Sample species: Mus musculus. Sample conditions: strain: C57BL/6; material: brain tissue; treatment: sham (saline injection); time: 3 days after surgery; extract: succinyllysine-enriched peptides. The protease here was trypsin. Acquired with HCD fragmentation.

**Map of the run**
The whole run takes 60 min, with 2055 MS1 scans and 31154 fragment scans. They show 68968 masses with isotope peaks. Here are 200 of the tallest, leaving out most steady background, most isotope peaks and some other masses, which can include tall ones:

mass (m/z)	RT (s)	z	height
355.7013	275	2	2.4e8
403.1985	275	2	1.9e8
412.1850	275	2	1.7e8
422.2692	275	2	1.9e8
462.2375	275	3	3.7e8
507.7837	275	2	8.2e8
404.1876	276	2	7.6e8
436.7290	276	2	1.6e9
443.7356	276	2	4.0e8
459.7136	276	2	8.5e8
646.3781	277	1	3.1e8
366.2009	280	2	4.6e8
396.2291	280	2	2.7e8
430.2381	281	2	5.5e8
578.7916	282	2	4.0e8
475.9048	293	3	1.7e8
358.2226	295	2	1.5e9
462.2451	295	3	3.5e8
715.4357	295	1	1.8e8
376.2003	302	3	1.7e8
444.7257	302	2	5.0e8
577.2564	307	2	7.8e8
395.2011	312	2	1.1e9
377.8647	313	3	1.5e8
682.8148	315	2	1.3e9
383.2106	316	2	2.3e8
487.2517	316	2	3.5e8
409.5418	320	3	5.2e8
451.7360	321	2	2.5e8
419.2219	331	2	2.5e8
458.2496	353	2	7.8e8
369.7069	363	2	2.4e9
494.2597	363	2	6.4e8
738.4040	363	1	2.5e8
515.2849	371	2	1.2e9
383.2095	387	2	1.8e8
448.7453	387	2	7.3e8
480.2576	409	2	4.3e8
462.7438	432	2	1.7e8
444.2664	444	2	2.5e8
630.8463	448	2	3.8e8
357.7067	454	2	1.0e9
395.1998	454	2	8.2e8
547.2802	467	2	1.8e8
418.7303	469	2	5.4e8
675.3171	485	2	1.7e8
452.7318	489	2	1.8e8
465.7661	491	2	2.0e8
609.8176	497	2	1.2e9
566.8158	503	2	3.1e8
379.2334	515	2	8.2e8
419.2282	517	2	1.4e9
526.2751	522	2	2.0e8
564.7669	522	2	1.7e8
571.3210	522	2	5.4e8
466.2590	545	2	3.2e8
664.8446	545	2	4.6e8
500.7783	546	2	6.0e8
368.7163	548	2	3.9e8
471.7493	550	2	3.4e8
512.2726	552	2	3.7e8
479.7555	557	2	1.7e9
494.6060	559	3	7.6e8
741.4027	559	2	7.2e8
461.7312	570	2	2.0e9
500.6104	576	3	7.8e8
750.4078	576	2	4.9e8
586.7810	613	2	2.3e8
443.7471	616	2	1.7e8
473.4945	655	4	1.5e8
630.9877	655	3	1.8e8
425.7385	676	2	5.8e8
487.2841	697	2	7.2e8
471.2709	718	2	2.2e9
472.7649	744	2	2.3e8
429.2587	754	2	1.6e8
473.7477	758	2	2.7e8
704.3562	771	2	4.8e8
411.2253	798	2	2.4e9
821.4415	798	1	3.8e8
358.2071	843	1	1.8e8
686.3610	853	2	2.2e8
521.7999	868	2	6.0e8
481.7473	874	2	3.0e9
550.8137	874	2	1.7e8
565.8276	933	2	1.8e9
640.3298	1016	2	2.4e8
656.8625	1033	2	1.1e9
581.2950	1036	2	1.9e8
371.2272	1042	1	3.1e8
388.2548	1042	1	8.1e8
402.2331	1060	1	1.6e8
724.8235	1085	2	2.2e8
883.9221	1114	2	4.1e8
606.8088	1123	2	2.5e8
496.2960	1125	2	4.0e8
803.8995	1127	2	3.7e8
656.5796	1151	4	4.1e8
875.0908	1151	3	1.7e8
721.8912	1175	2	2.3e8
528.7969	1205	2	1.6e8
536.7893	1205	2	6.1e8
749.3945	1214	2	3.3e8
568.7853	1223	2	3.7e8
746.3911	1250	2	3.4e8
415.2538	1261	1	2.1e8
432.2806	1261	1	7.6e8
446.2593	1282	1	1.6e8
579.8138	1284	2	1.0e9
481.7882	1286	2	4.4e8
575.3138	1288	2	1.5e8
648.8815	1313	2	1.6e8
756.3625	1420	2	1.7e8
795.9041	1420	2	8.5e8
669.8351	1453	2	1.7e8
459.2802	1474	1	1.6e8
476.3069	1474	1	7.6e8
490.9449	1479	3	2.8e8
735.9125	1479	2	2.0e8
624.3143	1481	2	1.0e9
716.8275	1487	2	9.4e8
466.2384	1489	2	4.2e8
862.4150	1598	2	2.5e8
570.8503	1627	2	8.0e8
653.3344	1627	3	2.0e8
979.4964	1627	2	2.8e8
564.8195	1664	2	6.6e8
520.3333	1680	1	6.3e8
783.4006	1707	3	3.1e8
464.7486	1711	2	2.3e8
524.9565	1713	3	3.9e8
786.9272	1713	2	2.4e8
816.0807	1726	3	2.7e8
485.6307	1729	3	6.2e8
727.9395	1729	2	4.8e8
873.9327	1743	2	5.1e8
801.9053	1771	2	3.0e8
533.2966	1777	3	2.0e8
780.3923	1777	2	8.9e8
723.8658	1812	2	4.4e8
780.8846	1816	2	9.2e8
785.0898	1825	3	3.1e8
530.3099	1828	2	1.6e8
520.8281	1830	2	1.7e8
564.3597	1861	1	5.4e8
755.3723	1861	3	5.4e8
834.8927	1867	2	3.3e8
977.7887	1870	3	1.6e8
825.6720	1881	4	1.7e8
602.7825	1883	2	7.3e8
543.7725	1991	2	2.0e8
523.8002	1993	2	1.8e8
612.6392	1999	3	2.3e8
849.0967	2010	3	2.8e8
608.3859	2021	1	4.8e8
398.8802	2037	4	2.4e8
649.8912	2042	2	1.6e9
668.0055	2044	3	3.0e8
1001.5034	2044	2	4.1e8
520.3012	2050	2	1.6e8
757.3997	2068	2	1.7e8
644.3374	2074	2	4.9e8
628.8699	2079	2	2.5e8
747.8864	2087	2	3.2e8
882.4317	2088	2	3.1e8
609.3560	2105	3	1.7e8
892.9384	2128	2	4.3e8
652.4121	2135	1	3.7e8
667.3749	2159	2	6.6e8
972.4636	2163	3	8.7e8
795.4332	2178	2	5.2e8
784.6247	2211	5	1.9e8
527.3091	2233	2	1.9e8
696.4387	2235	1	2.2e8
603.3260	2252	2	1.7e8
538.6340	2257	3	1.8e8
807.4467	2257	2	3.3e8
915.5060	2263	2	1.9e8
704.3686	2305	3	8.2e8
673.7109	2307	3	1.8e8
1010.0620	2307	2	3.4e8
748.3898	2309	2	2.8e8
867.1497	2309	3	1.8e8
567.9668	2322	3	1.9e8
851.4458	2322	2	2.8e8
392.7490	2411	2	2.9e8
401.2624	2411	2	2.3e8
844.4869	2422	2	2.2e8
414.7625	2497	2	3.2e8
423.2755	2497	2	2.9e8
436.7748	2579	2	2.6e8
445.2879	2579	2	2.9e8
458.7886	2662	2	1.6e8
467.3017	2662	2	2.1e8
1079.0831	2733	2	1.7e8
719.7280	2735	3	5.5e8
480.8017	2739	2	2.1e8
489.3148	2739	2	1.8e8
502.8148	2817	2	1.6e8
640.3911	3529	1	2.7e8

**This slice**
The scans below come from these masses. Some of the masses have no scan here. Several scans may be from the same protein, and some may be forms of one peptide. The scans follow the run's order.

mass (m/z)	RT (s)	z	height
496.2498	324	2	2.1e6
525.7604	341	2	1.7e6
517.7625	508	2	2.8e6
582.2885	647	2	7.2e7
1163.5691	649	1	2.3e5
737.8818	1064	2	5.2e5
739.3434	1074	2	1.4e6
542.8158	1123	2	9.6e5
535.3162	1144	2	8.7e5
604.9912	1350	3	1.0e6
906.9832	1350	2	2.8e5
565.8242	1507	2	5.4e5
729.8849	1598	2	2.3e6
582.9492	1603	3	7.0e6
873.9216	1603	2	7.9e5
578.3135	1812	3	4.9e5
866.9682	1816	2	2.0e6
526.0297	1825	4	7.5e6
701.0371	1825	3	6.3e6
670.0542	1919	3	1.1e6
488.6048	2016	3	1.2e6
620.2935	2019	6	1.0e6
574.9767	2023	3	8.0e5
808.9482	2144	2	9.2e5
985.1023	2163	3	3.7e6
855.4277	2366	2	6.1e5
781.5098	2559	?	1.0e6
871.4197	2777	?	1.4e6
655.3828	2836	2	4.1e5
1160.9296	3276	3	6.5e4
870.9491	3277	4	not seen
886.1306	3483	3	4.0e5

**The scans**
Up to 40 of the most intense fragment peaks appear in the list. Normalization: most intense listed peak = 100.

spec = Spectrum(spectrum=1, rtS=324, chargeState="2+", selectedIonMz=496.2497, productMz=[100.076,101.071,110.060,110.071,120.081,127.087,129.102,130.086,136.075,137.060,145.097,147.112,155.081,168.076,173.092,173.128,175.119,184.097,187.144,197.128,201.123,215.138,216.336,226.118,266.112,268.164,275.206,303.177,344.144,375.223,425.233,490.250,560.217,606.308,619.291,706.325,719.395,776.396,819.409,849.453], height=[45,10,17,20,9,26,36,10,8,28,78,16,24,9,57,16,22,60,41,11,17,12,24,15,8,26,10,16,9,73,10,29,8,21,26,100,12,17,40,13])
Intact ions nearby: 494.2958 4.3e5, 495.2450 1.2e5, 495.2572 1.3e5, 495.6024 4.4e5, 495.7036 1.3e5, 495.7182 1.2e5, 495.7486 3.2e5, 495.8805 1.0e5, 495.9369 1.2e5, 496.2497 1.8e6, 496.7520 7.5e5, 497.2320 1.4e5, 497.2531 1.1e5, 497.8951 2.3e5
Labelled peaks: y1-H2O (129.102); y1-NH3 (130.086); a2 (145.097); y1 (147.112); b2-H2O (155.081); b2 (173.092); int LS-CO (173.128); int TL-CO (187.144); int TL-H2O (197.128); int LS (201.123); int TL (215.138); b3-H2O (268.164); int DK[+100.0160] (344.144); y2 (375.223); y3 (490.250); int SEDK[+100.0160] (560.217); y4 (619.291); y5 (706.325); y6 (819.409)
Call: ATLSEDK[+100.0160]K (very high)

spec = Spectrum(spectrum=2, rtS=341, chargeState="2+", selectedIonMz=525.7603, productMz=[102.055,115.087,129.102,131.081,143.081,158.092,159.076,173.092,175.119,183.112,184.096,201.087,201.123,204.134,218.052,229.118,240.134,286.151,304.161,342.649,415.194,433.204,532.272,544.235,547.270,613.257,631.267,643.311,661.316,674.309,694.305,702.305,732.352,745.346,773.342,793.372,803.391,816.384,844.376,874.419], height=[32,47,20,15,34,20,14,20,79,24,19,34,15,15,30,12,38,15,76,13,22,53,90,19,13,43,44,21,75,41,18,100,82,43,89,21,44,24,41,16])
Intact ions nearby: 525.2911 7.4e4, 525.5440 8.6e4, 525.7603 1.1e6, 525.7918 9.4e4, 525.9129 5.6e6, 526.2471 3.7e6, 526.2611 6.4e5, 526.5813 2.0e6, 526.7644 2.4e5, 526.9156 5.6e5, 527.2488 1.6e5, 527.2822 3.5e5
Labelled peaks: y1-H2O (129.102); a2 (131.081); b2 (159.076); y2 (204.134); b3-H2O (240.134); b7-H2O^2 (415.194); y4 (547.270); y5 (694.305); b6 (732.352); y6 (793.372)
Call: GTVVM[+15.9949]K[+100.0160]DGK (very high)

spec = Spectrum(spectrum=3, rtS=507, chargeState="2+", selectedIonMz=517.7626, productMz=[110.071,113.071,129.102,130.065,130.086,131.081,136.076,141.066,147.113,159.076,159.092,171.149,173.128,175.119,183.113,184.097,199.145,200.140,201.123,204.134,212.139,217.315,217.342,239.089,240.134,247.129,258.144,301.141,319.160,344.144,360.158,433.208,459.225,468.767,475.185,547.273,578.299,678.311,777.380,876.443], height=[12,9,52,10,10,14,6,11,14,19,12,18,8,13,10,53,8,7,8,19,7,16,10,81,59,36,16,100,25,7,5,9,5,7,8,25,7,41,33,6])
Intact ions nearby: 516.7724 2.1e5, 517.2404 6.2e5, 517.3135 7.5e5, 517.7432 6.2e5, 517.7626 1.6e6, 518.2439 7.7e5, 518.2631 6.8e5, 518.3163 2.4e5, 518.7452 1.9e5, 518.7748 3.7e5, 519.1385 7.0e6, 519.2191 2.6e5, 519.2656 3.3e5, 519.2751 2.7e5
Relative to scan 2, this peptide measures about 16.00 Da lighter. Recurring here: scan 2's b2, y2 and y4. Shifted by that mass: scan 2's y5 to 678.311, y6 to 777.380.
Labelled peaks: y1-H2O (129.102); y1-NH3 (130.086); a2 (131.081); b2-H2O (141.066); y1 (147.113); b2 (159.076); y2 (204.134); b3-H2O (240.134); b3 (258.144); y3 (319.160); int VMK[+100.0160] (459.225); int MK[+100.0160]D (475.185); y4 (547.273); y5 (678.311); y6 (777.380); y7 (876.443)
Call: GTVVMK[+100.0160]DGK (very high)

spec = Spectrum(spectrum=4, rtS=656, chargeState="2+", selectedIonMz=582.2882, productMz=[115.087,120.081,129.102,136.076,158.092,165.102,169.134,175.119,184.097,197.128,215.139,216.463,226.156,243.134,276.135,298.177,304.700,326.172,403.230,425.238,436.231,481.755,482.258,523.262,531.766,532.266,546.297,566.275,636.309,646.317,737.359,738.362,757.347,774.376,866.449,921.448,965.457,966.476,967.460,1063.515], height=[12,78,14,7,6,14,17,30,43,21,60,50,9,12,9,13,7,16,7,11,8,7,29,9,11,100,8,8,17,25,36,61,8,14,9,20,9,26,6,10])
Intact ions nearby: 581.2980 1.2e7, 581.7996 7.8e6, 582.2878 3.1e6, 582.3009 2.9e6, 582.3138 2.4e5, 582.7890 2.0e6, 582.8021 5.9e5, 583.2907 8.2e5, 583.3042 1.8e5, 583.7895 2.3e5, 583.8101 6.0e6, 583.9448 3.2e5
Labelled peaks: immonium F (120.081); y1-NH3 (158.092); y1 (175.119); a2 (215.139); b2 (243.134); int FQ (276.135); y2 (403.230); y3 (532.266); y4 (646.317); y5-NH3 (757.347); y5 (774.376); y6 (921.448)
Call: EIFQNEK[+100.0160]R (very high)

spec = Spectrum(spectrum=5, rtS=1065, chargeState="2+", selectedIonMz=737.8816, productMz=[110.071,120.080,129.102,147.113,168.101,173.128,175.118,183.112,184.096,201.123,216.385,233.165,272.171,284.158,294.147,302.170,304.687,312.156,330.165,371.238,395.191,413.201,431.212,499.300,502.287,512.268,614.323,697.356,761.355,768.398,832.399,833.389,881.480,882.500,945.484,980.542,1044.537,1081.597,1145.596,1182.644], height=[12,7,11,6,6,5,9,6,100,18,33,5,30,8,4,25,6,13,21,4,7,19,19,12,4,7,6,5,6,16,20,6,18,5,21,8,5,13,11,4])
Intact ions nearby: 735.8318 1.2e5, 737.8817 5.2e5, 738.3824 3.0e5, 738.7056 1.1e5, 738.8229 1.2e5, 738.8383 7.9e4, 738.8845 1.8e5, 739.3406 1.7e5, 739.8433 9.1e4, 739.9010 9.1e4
Labelled peaks: y1 (175.118); a1 (201.123); y2 (272.171); a2 (302.170); b2-H2O (312.156); b2 (330.165); y3 (371.238); b3-H2O (413.201); b3 (431.212); y4 (499.300); b4-H2O (512.268); y5 (614.323); y6-CH4SO (697.356); y6 (761.355); y7-CH4SO (768.398); y7 (832.399); y8-CH4SO (881.480); y8 (945.484); y9-CH4SO (980.542); y9 (1044.537); y10-CH4SO (1081.597); y10 (1145.596); y11-CH4SO (1182.644)
Call: K[+100.0160]TTVLAM[+15.9949]DQVPR (very high)

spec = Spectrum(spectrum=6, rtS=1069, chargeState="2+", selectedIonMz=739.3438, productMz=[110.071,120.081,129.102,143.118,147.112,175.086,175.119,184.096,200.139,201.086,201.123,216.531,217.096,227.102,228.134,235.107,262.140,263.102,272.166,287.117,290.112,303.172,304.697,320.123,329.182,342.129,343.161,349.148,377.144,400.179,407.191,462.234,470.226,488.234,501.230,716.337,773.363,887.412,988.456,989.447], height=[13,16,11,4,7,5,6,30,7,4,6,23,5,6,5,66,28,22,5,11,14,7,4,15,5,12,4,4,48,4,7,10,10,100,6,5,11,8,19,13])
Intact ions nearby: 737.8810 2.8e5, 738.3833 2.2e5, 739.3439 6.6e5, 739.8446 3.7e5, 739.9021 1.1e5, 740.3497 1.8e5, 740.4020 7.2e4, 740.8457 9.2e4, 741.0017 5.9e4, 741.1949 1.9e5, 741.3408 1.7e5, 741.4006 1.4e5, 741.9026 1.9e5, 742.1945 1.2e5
Labelled peaks: immonium F (120.081); y1-H2O (129.102); y1 (147.112); int PE (227.102); int GGI (228.134); a2 (235.107); y2 (262.140); b2 (263.102); b3 (320.123); int ITN (329.182); int PED (342.129); a4 (349.148); b4 (377.144); int NGK[+100.0160] (400.179); y4-H2O (470.226); y4 (488.234); int TNGK[+100.0160] (501.230); y5 (716.337); y6 (773.363); y7 (887.412); y8 (988.456)
Call: DFGGITNGK[+100.0160]PEDK (very high)

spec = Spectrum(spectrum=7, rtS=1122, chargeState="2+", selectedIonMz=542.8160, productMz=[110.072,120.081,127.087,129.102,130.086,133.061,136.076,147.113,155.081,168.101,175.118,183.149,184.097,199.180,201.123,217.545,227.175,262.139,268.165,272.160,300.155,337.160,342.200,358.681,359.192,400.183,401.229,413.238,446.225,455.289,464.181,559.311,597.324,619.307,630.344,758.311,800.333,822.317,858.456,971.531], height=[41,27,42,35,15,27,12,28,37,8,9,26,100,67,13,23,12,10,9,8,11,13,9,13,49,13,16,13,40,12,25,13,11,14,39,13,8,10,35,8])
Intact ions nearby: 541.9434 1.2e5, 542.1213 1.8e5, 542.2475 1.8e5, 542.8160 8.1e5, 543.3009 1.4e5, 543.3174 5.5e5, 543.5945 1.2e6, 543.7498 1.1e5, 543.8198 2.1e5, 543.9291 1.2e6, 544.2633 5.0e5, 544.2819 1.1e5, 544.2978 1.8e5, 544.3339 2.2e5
Labelled peaks: y1-H2O (129.102); y1-NH3 (130.086); y1 (147.113); a2 (199.180); b2 (227.175); y2 (262.139); int AIS (272.160); y3 (359.192); int LK[+100.0160]A (413.238); y4 (446.225); b3 (455.289); y5 (559.311); y6 (630.344); y7 (858.456)
Call: LLK[+100.0160]AISPDK (very high)

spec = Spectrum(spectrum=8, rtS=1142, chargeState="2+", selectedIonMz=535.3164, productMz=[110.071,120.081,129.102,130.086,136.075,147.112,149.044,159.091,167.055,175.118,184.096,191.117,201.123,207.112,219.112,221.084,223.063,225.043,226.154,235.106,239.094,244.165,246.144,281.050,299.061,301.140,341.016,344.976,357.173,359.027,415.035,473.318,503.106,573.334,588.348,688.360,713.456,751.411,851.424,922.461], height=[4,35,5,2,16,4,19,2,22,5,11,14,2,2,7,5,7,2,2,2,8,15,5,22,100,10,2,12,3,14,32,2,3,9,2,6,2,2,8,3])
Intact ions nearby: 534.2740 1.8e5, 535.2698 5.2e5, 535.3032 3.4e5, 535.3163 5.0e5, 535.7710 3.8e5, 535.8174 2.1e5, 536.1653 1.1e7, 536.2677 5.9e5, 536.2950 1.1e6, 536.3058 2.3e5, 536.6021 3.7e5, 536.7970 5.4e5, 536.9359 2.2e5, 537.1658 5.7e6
Labelled peaks: y1-H2O (129.102); y1-NH3 (130.086); y1 (147.112); a1 (201.123); y2-H2O (226.154); y2 (244.165); b2 (357.173); y7 (713.456)
Call: K[+100.0160]QLTVGVPK (low)

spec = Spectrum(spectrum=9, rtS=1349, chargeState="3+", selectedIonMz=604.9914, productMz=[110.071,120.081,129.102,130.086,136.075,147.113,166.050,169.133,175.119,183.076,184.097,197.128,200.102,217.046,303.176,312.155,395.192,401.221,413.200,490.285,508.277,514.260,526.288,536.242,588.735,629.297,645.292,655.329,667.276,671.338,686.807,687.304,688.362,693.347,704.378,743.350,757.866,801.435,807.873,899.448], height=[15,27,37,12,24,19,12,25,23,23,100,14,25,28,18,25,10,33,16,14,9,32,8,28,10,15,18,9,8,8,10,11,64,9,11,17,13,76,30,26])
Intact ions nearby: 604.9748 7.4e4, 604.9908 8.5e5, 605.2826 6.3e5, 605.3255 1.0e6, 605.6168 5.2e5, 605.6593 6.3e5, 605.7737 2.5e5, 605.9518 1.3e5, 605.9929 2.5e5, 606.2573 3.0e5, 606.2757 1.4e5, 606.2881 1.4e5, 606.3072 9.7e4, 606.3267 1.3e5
Labelled peaks: y1-H2O (129.102); y1-NH3 (130.086); y1 (147.113); int PVD (312.155); y7^2 (401.221); int PVDT (413.200); y4 (490.285); int PVDTL (526.288); int PVDTLE (655.329); b6 (671.338); y6 (704.378); y7 (801.435); b7 (899.448)
Call: KIDQEGK[+100.0160]IPVDTLEK (high)

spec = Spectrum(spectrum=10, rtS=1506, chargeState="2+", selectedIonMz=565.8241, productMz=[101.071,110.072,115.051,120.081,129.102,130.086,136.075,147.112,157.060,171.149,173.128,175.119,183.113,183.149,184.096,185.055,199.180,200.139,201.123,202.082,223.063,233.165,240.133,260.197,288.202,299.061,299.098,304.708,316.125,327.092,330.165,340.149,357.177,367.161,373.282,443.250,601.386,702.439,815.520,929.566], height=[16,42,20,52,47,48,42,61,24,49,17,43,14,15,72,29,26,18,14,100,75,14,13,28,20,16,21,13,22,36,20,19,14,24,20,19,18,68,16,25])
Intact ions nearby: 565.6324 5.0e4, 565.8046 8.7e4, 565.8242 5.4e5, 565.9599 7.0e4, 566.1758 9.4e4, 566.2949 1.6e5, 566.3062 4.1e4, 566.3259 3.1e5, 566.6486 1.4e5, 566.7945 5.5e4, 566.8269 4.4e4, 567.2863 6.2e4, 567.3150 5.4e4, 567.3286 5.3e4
Labelled peaks: y1-H2O (129.102); y1-NH3 (130.086); y1 (147.112); b2-NH3 (185.055); b2 (202.082); y2 (260.197); b3-NH3 (299.098); b3 (316.125); y3 (373.282); int ITK[+100.0160] (443.250); y4 (601.386); y5 (702.439); y6 (815.520); y7 (929.566)
Call: SNNITK[+100.0160]LLK (high)

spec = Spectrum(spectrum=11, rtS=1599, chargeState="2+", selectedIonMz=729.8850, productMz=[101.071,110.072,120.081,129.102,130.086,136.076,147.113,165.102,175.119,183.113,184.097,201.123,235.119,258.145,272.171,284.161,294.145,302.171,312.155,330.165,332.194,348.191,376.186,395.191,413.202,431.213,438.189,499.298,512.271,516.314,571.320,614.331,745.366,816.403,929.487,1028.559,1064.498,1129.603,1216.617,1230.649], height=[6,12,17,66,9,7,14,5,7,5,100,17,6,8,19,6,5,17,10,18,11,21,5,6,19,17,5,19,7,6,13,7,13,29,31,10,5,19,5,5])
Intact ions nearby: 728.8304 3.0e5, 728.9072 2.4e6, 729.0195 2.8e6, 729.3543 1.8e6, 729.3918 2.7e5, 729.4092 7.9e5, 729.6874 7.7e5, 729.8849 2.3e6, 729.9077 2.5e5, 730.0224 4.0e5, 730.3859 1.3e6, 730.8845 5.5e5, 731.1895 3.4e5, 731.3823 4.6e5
Relative to scan 5, the neutral mass is about 15.99 Da lighter. The peaks in common include that scan's b2, b3, y1, y2, y4 and y5. Shifted by that mass: that scan's y6 to 745.366, y7 to 816.403, y8 to 929.487, y9 to 1028.559, y10 to 1129.603.
Labelled peaks: immonium Q (101.071); y1 (175.119); a1 (201.123); y2 (272.171); a2 (302.171); b2-H2O (312.155); b2 (330.165); b3-H2O (413.202); b3 (431.213); y4 (499.298); b4-H2O (512.271); y5 (614.331); y6 (745.366); y7 (816.403); y8 (929.487); y9 (1028.559); y10 (1129.603); y11 (1230.649)
Call: K[+100.0160]TTVLAMDQVPR (very high)

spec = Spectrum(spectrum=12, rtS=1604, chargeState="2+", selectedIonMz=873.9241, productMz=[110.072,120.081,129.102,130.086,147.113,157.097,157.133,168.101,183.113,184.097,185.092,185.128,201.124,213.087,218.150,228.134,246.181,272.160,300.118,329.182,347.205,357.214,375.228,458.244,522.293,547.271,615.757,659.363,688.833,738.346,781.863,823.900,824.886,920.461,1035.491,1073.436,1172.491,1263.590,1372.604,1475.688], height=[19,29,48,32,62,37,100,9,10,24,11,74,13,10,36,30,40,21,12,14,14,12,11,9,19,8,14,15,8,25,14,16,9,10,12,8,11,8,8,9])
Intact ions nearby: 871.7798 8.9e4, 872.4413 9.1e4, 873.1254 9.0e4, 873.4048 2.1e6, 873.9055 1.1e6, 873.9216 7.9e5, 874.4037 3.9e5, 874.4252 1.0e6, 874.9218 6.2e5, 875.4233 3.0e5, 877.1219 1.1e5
Labelled peaks: immonium H (110.072); immonium F (120.081); y1-H2O (129.102); y1-NH3 (130.086); y1 (147.113); int SP-CO (157.097); a2 (157.133); int IS-H2O (183.113); int SP (185.092); b2 (185.128); int IS (201.124); int PD (213.087); y2 (246.181); b3 (272.160); int SPD (300.118); y3-H2O (357.214); y3 (375.228); y4 (522.293); y11^2 (738.346); y12^2 (781.863); y7 (920.461); y8 (1035.491); y9 (1263.590); b11 (1372.604); y11 (1475.688)
Call: AISPDK[+100.0160]DNFHFEVK (very high)

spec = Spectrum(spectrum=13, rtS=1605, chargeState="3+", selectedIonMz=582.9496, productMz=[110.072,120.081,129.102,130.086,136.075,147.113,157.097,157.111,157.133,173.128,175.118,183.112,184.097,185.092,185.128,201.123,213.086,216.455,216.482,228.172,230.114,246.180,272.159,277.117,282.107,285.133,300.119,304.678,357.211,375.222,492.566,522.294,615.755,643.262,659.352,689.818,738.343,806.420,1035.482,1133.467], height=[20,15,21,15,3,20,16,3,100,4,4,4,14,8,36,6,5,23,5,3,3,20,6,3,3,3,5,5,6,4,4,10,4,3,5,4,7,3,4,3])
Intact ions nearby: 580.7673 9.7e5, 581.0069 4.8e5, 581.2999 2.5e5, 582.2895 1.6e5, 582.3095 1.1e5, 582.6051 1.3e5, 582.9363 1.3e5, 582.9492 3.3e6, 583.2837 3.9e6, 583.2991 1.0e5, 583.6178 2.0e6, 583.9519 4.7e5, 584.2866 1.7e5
The same neutral mass as scan 12, at another charge and at about the same time. Shared peaks include that scan's b2, b3, y1, y2, y3, y4, y8 and y11^2.
Labelled peaks: immonium H (110.072); immonium F (120.081); y1-H2O (129.102); y1-NH3 (130.086); y1 (147.113); int SP-CO (157.097); a2 (157.133); int IS-CO (173.128); int IS-H2O (183.112); int SP (185.092); b2 (185.128); int IS (201.123); int PD (213.086); y2-H2O (228.172); y2 (246.180); b3 (272.159); int FE (277.117); int SPD-H2O (282.107); int FH (285.133); int SPD (300.119); y3-H2O (357.211); y3 (375.222); y11^3 (492.566); y4 (522.294); y5 (659.352); y10^2 (689.818); y11^2 (738.343); y6 (806.420); y8 (1035.482)
Call: AISPDK[+100.0160]DNFHFEVK (very high)

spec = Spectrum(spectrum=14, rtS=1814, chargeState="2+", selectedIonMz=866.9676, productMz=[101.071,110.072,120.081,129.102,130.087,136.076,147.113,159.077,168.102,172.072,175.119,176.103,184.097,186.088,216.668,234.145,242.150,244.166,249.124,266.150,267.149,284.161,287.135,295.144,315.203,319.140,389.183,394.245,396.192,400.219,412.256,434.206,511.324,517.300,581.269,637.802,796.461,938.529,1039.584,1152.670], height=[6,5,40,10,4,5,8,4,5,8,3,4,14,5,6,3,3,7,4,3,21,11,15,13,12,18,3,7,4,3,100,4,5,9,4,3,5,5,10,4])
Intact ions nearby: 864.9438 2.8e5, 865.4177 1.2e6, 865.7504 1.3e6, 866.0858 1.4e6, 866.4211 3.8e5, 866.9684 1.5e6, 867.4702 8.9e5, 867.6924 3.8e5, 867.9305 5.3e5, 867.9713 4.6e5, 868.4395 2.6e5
Labelled peaks: immonium Q (101.071); immonium F (120.081); y1-H2O (129.102); y1-NH3 (130.087); y1 (147.113); int TG (159.077); int GQ (186.088); int QI (242.150); int FT (249.124); int PPA (266.150); a2 (267.149); int TGQ (287.135); b2 (295.144); y3 (315.203); y4-H2O (394.245); b3 (396.192); int TGQI (400.219); y4 (412.256); int FTGQ (434.206); y5 (511.324); b5 (581.269); y7 (796.461); y9 (938.529); y10 (1039.584); y11 (1152.670)
Call: FFTGQITAAGK[+100.0160]VPPAK (very high)

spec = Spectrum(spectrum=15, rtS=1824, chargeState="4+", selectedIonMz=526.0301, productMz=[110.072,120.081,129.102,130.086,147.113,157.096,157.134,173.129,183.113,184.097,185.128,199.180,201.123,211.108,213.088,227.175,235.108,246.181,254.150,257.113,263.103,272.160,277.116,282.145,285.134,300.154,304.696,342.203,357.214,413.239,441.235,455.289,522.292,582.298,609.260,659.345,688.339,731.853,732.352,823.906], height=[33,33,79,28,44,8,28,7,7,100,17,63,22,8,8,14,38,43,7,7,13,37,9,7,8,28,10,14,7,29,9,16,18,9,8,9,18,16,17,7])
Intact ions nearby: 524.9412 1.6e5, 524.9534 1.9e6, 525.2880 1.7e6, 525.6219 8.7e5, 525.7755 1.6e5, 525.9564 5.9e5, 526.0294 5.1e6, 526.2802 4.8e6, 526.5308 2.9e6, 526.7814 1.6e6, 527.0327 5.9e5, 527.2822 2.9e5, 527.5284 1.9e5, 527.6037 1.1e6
Compared with scan 12, this peptide measures about 354.26 Da heavier. The peaks in common include scan 12's y1, y2 and y4.
Labelled peaks: immonium H (110.072); immonium F (120.081); y1-H2O (129.102); y1-NH3 (130.086); y1 (147.113); int AI-CO (157.134); int IS-CO (173.129); int IS-H2O (183.113); int AI (185.128); a2 (199.180); int IS (201.123); int PD (213.088); b2 (227.175); y2 (246.181); int AIS-H2O (254.150); int AIS (272.160); int FE (277.116); int FH (285.134); int K[+100.0160]A (300.154); int LK[+100.0160] (342.203); y3-H2O (357.214); int LK[+100.0160]A (413.239); b3 (455.289); y4 (522.292); y9^2 (582.298); y5 (659.345); y11^2 (688.339); y12^2 (731.853); y12^2 M+1 (732.352); y14^2 (823.906)
Call: LLK[+100.0160]AISPDKDNFHFEVK (very high)

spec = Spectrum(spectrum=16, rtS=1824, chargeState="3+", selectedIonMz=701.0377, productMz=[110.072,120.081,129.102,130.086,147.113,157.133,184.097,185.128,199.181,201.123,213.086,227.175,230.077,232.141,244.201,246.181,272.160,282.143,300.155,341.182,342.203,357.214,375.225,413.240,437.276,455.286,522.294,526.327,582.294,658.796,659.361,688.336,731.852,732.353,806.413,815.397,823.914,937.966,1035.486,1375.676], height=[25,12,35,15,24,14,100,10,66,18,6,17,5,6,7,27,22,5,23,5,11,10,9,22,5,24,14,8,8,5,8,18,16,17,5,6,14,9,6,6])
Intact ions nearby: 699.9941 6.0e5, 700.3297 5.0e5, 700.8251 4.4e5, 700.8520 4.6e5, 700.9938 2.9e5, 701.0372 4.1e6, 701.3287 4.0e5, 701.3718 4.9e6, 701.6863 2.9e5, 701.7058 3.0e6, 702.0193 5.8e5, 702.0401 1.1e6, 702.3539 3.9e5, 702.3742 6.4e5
The same neutral mass as scan 15, at another charge and at about the same time. The peaks in common include scan 15's y1, y2, y4, y5, y9^2, y11^2, y12^2 and y14^2.
Labelled peaks: immonium H (110.072); immonium F (120.081); y1-H2O (129.102); y1-NH3 (130.086); y1 (147.113); int AI-CO (157.133); int AI (185.128); a2 (199.181); int IS (201.123); int PD (213.086); b2 (227.175); int DN (230.077); y2 (246.181); int AIS (272.160); int K[+100.0160]A (300.155); int PDK (341.182); int LK[+100.0160] (342.203); y3-H2O (357.214); y3 (375.225); int LK[+100.0160]A (413.240); b3-H2O (437.276); b3 (455.286); y4 (522.294); b4 (526.327); y9^2 (582.294); y5 (659.361); y11^2 (688.336); y12^2 (731.852); y12^2 M+1 (732.353); y6 (806.413); y14-NH3^2 (815.397); y14^2 (823.914); y15^2 (937.966); y8 (1035.486); y11 (1375.676)
Call: LLK[+100.0160]AISPDKDNFHFEVK (very high)

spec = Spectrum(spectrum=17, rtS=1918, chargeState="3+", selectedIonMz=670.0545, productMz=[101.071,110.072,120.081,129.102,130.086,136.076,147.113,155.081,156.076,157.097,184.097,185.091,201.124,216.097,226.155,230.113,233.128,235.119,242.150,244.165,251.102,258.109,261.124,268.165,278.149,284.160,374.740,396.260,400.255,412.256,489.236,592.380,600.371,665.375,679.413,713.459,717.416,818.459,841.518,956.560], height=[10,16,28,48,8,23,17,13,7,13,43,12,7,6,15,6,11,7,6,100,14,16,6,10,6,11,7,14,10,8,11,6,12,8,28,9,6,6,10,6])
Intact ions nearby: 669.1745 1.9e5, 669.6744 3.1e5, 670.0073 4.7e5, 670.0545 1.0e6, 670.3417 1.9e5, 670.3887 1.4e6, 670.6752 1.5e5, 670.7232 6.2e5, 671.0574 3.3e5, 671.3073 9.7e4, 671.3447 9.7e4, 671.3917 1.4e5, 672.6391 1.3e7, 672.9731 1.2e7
Labelled peaks: immonium Q (101.071); y1-H2O (129.102); y1-NH3 (130.086); immonium Y (136.076); y1 (147.113); int PG (155.081); a2 (157.097); b2 (185.091); int TV (201.124); y2-H2O (226.155); int PY-CO (233.128); int QL (242.150); y2 (244.165); int PY (261.124); int PGI (268.165); b3 (284.160); int KPGI (396.260); y4 (400.255); b4 (412.256); int PYK[+100.0160] (489.236); int PVKPGI (592.380); y6 (600.371); y11^2 (665.375); b7 (679.413); y7 (713.459); y8 (841.518)
Call: SPVKPGIPYK[+100.0160]QLTVGVPK (very high)

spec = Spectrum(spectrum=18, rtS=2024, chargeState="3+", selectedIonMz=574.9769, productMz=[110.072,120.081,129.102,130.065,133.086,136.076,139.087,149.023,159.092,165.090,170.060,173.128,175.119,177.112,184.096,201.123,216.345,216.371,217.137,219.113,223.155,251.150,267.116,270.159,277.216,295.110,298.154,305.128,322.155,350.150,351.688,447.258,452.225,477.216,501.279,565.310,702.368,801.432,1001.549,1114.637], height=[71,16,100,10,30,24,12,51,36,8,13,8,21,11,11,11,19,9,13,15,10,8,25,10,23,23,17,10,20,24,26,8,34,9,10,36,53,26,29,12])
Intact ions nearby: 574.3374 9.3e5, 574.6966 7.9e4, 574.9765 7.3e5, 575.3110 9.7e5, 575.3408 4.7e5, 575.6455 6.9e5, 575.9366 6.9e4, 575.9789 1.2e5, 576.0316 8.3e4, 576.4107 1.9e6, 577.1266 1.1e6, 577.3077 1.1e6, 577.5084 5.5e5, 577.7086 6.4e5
Labelled peaks: immonium H (110.072); immonium Y (136.076); immonium W (159.092); int IS-CO (173.128); y1 (175.119); int IS (201.123); int HI-CO (223.155); int HI (251.150); int YM-CO (267.116); int YM (295.110); b2-NH3 (298.154); int WY-CO (322.155); int WY (350.150); y5^2 (351.688); y3 (452.225); y8^2 (501.279); y4 (565.310); y5 (702.368); y6 (801.432); y8 (1001.549); y9 (1114.637)
Call: KWYMISIVHIYNR (very high)

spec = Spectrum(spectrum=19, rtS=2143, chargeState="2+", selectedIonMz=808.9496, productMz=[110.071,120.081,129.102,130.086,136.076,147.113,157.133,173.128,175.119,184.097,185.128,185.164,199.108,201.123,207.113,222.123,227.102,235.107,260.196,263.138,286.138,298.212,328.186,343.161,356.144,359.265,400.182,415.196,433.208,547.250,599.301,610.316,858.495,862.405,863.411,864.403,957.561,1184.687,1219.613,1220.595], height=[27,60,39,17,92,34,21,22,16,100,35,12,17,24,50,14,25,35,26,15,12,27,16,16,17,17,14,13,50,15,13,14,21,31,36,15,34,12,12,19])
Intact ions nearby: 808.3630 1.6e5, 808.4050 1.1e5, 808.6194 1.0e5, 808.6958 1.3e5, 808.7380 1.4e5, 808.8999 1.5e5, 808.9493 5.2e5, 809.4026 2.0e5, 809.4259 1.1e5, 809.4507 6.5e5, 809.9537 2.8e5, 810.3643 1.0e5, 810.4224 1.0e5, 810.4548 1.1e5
Labelled peaks: immonium F (120.081); y1-H2O (129.102); y1-NH3 (130.086); y1 (147.113); y2 (260.196); y3 (359.265); int GK[+100.0160]N (400.182); b3-H2O (415.196); b3 (433.208); b4 (547.250); y7 (858.495); y8 (957.561); y10 (1184.687)
Call: FGK[+100.0160]NIVEEQLVLK (very high)

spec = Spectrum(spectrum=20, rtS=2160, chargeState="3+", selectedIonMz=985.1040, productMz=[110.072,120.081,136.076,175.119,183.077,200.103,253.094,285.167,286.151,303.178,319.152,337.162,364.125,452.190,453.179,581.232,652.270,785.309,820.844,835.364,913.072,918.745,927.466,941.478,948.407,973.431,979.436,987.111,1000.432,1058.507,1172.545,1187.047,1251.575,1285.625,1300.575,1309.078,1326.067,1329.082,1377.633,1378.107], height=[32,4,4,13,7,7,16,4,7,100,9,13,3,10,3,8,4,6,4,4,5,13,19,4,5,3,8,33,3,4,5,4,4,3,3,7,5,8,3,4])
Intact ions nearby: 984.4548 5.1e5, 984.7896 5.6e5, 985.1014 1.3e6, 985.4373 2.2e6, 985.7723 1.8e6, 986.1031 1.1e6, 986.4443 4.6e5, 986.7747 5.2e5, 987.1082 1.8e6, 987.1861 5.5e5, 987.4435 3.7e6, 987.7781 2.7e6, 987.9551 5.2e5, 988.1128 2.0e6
Labelled peaks: none
Call: unidentified

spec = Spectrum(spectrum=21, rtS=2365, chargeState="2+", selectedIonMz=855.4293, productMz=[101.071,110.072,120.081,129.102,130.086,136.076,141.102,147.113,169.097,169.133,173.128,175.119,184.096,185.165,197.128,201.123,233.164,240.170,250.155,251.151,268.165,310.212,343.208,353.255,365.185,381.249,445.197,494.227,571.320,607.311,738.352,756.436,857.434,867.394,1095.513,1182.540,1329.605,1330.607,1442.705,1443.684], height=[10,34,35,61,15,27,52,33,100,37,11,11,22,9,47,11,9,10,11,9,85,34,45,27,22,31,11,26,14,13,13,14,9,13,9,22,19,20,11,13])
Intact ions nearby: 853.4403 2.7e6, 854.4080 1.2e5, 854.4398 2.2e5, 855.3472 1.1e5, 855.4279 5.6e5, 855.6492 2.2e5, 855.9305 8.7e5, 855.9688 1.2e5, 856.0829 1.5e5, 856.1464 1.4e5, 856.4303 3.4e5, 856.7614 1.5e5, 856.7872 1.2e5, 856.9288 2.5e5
Labelled peaks: immonium F (120.081); y1-H2O (129.102); y1-NH3 (130.086); a2 (141.102); y1 (147.113); b2 (169.097); int PV-CO (169.133); int PV (197.128); a3 (240.170); b3-H2O (250.155); b3 (268.165); int PVL (310.212); a4 (353.255); y3 (365.185); b4 (381.249); y4 (494.227); y5 (607.311); y6 (738.352); y7 (867.394); y8 (1095.513); y9 (1182.540); y10 (1329.605); y10 M+1 (1330.607)
Call: APVLFSK[+100.0160]EMIESMK (very high)

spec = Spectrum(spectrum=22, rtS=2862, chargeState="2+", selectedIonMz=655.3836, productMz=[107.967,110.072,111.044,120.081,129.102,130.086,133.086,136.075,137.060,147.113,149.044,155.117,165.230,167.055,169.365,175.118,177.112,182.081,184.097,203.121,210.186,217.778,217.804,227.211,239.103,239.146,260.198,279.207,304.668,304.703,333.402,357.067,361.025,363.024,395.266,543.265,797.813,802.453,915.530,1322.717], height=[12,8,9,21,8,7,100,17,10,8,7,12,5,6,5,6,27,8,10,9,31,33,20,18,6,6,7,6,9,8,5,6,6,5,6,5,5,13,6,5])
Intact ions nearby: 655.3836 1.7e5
Labelled peaks: none
Call: unknown

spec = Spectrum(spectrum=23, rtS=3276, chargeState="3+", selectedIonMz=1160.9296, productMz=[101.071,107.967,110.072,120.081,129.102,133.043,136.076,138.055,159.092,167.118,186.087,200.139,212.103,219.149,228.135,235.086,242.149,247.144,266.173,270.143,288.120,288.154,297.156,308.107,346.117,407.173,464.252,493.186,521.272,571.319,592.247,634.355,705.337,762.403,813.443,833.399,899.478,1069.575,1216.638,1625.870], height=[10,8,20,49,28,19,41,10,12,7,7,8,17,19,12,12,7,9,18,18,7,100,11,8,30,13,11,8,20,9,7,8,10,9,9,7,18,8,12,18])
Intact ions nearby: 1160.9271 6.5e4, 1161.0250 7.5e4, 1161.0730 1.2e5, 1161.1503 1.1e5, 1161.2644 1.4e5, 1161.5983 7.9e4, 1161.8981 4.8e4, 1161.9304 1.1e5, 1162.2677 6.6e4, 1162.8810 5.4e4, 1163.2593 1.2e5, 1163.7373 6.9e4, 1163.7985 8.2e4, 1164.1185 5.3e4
Labelled peaks: immonium Q (101.071); immonium H (110.072); immonium F (120.081); y1-H2O (129.102); immonium C(cam) (133.043); immonium Y (136.076); int GQ (186.087); int LN-CO (200.139); int NP (212.103); a2 (219.149); int LN (228.135); int QL (242.149); b2 (247.144); int SEA (288.120); int PAQ (297.156); int FC[+57.0215] (308.107); int C[+57.0215]GQ (346.117); b3 (407.173); y4 (464.252); int FC[+57.0215]GQ (493.186); y5 (521.272); b5 (592.247); y6 (634.355); b6 (705.337); y7 (762.403); y15^2 (813.443); b8 (833.399); y8 (899.478); y10 (1069.575); y11 (1216.638); y15 (1625.870)
Call: VFC[+57.0215]GQLGAVYVFSEALNPAQIFAVHQLGPGYK (high)

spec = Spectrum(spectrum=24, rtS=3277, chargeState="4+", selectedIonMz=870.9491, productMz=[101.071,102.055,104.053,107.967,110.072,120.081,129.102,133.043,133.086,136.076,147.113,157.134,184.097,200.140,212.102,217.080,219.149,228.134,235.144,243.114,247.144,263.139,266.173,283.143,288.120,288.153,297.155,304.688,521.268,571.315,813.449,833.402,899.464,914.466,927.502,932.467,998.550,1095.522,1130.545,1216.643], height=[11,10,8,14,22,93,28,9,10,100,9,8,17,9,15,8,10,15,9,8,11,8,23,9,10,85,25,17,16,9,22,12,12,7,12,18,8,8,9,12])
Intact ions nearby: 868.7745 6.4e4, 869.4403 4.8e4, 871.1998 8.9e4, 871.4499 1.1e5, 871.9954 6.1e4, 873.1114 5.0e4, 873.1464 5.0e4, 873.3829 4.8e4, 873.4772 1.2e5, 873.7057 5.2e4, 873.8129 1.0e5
Same neutral mass as scan 23, at another charge and at about the same time. Recurring here: that scan's b2, b8, y5, y8, y11 and y15^2.
Labelled peaks: immonium Q (101.071); immonium E (102.055); immonium H (110.072); immonium F (120.081); y1-H2O (129.102); immonium C(cam) (133.043); immonium Y (136.076); y1 (147.113); int LN-CO (200.140); int NP (212.102); int SE (217.080); a2 (219.149); int LN (228.134); int VY-CO (235.144); b2 (247.144); int VY (263.139); int NPA (283.143); int SEA (288.120); int PAQ (297.155); y5 (521.268); y15^2 (813.449); b8 (833.402); y8 (899.464); b9-H2O (914.466); b9 (932.467); y9 (998.550); b10 (1095.522); y11 (1216.643)
Call: VFC[+57.0215]GQLGAVYVFSEALNPAQIFAVHQLGPGYK (high)

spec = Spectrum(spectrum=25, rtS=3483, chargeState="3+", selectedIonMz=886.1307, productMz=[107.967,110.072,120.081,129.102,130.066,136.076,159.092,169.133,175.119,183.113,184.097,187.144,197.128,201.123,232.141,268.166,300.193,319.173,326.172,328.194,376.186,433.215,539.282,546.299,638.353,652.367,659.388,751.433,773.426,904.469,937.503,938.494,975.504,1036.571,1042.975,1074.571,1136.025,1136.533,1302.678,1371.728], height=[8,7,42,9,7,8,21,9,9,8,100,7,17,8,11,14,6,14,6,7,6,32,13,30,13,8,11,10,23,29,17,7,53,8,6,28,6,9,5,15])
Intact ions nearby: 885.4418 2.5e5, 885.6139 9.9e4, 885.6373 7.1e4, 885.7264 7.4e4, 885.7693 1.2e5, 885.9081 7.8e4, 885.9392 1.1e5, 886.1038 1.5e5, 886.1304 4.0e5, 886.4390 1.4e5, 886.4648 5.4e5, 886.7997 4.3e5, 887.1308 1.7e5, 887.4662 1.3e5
Labelled peaks: immonium F (120.081); a2 (169.133); y1 (175.119); b2 (197.128); y2 (232.141); y3 (319.173); int PVE (326.172); int FK[+100.0160] (376.186); y4 (433.215); b5 (539.282); y5 (546.299); b6 (638.353); int PVENVL (652.367); y6 (659.388); b7 (751.433); y7 (773.426); y8 (904.469); b9 (937.503); y9 (975.504); b10 (1036.571); y10 (1074.571); y11 (1302.678)
Call: VPVENVLGEVGGGFK[+100.0160]VAMNILNSGR (very high)

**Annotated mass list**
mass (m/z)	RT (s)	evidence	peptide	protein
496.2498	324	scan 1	ATLSEDK[+100.0160]K	Acad9
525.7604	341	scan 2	GTVVM[+15.9949]K[+100.0160]DGK	Nnt
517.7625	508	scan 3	GTVVMK[+100.0160]DGK	Nnt
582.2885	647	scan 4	EIFQNEK[+100.0160]R	Nnt
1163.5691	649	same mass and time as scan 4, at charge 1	EIFQNEK[+100.0160]R	Nnt
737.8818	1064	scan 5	K[+100.0160]TTVLAM[+15.9949]DQVPR	Nnt
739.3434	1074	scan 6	DFGGITNGK[+100.0160]PEDK	Acad9
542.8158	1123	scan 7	LLK[+100.0160]AISPDK	Nnt
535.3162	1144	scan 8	K[+100.0160]QLTVGVPK (only a guess)	Nnt, if the peptide is right
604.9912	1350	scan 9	KIDQEGK[+100.0160]IPVDTLEK	Acad9
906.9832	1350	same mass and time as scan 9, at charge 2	KIDQEGK[+100.0160]IPVDTLEK	Acad9
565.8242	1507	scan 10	SNNITK[+100.0160]LLK	Nnt
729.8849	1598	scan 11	K[+100.0160]TTVLAMDQVPR	Nnt
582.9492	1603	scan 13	AISPDK[+100.0160]DNFHFEVK	Nnt
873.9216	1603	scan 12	AISPDK[+100.0160]DNFHFEVK	Nnt
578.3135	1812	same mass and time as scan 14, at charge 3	FFTGQITAAGK[+100.0160]VPPAK	Nnt
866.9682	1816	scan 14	FFTGQITAAGK[+100.0160]VPPAK	Nnt
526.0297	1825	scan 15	LLK[+100.0160]AISPDKDNFHFEVK	Nnt
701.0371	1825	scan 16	LLK[+100.0160]AISPDKDNFHFEVK	Nnt
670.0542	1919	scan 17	SPVKPGIPYK[+100.0160]QLTVGVPK	Nnt
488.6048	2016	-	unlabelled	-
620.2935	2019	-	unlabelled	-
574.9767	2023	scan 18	KWYMISIVHIYNR	Nbea
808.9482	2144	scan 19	FGK[+100.0160]NIVEEQLVLK	Acad9
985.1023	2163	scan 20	unlabelled	-
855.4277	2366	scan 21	APVLFSK[+100.0160]EMIESMK	Nnt
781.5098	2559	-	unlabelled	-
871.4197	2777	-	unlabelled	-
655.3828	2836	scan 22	unlabelled	-
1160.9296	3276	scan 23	VFC[+57.0215]GQLGAVYVFSEALNPAQIFAVHQLGPGYK	Nbea
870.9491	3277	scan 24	VFC[+57.0215]GQLGAVYVFSEALNPAQIFAVHQLGPGYK	Nbea
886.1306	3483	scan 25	VPVENVLGEVGGGFK[+100.0160]VAMNILNSGR	Acad9

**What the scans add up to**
- Scans 1, 6, 9, 19 and 25: 5 peptides of Complex I assembly factor ACAD9, mitochondrial (Acad9, Q8JZN5). These scans cover residues 90-104, 200-207, 254-266, 284-308 and 523-535 of its 625 residues.
- Scans 2, 3, 4, 5, 7, 10, 11, 12, 13, 14, 15, 16, 17 and 21: 10 peptides of NAD(P) transhydrogenase, mitochondrial (Nnt, Q61941). These scans cover residues 46-71, 171-182, 214-229, 325-338, 389-411 and 425-433 of its 1086 residues. Scan 8 may belong here too.
- Scans 18, 23 and 24: 2 peptides of Neurobeachin (Nbea, Q9EPN1). These scans cover residues 314-326 and 372-403 of its 2936 residues.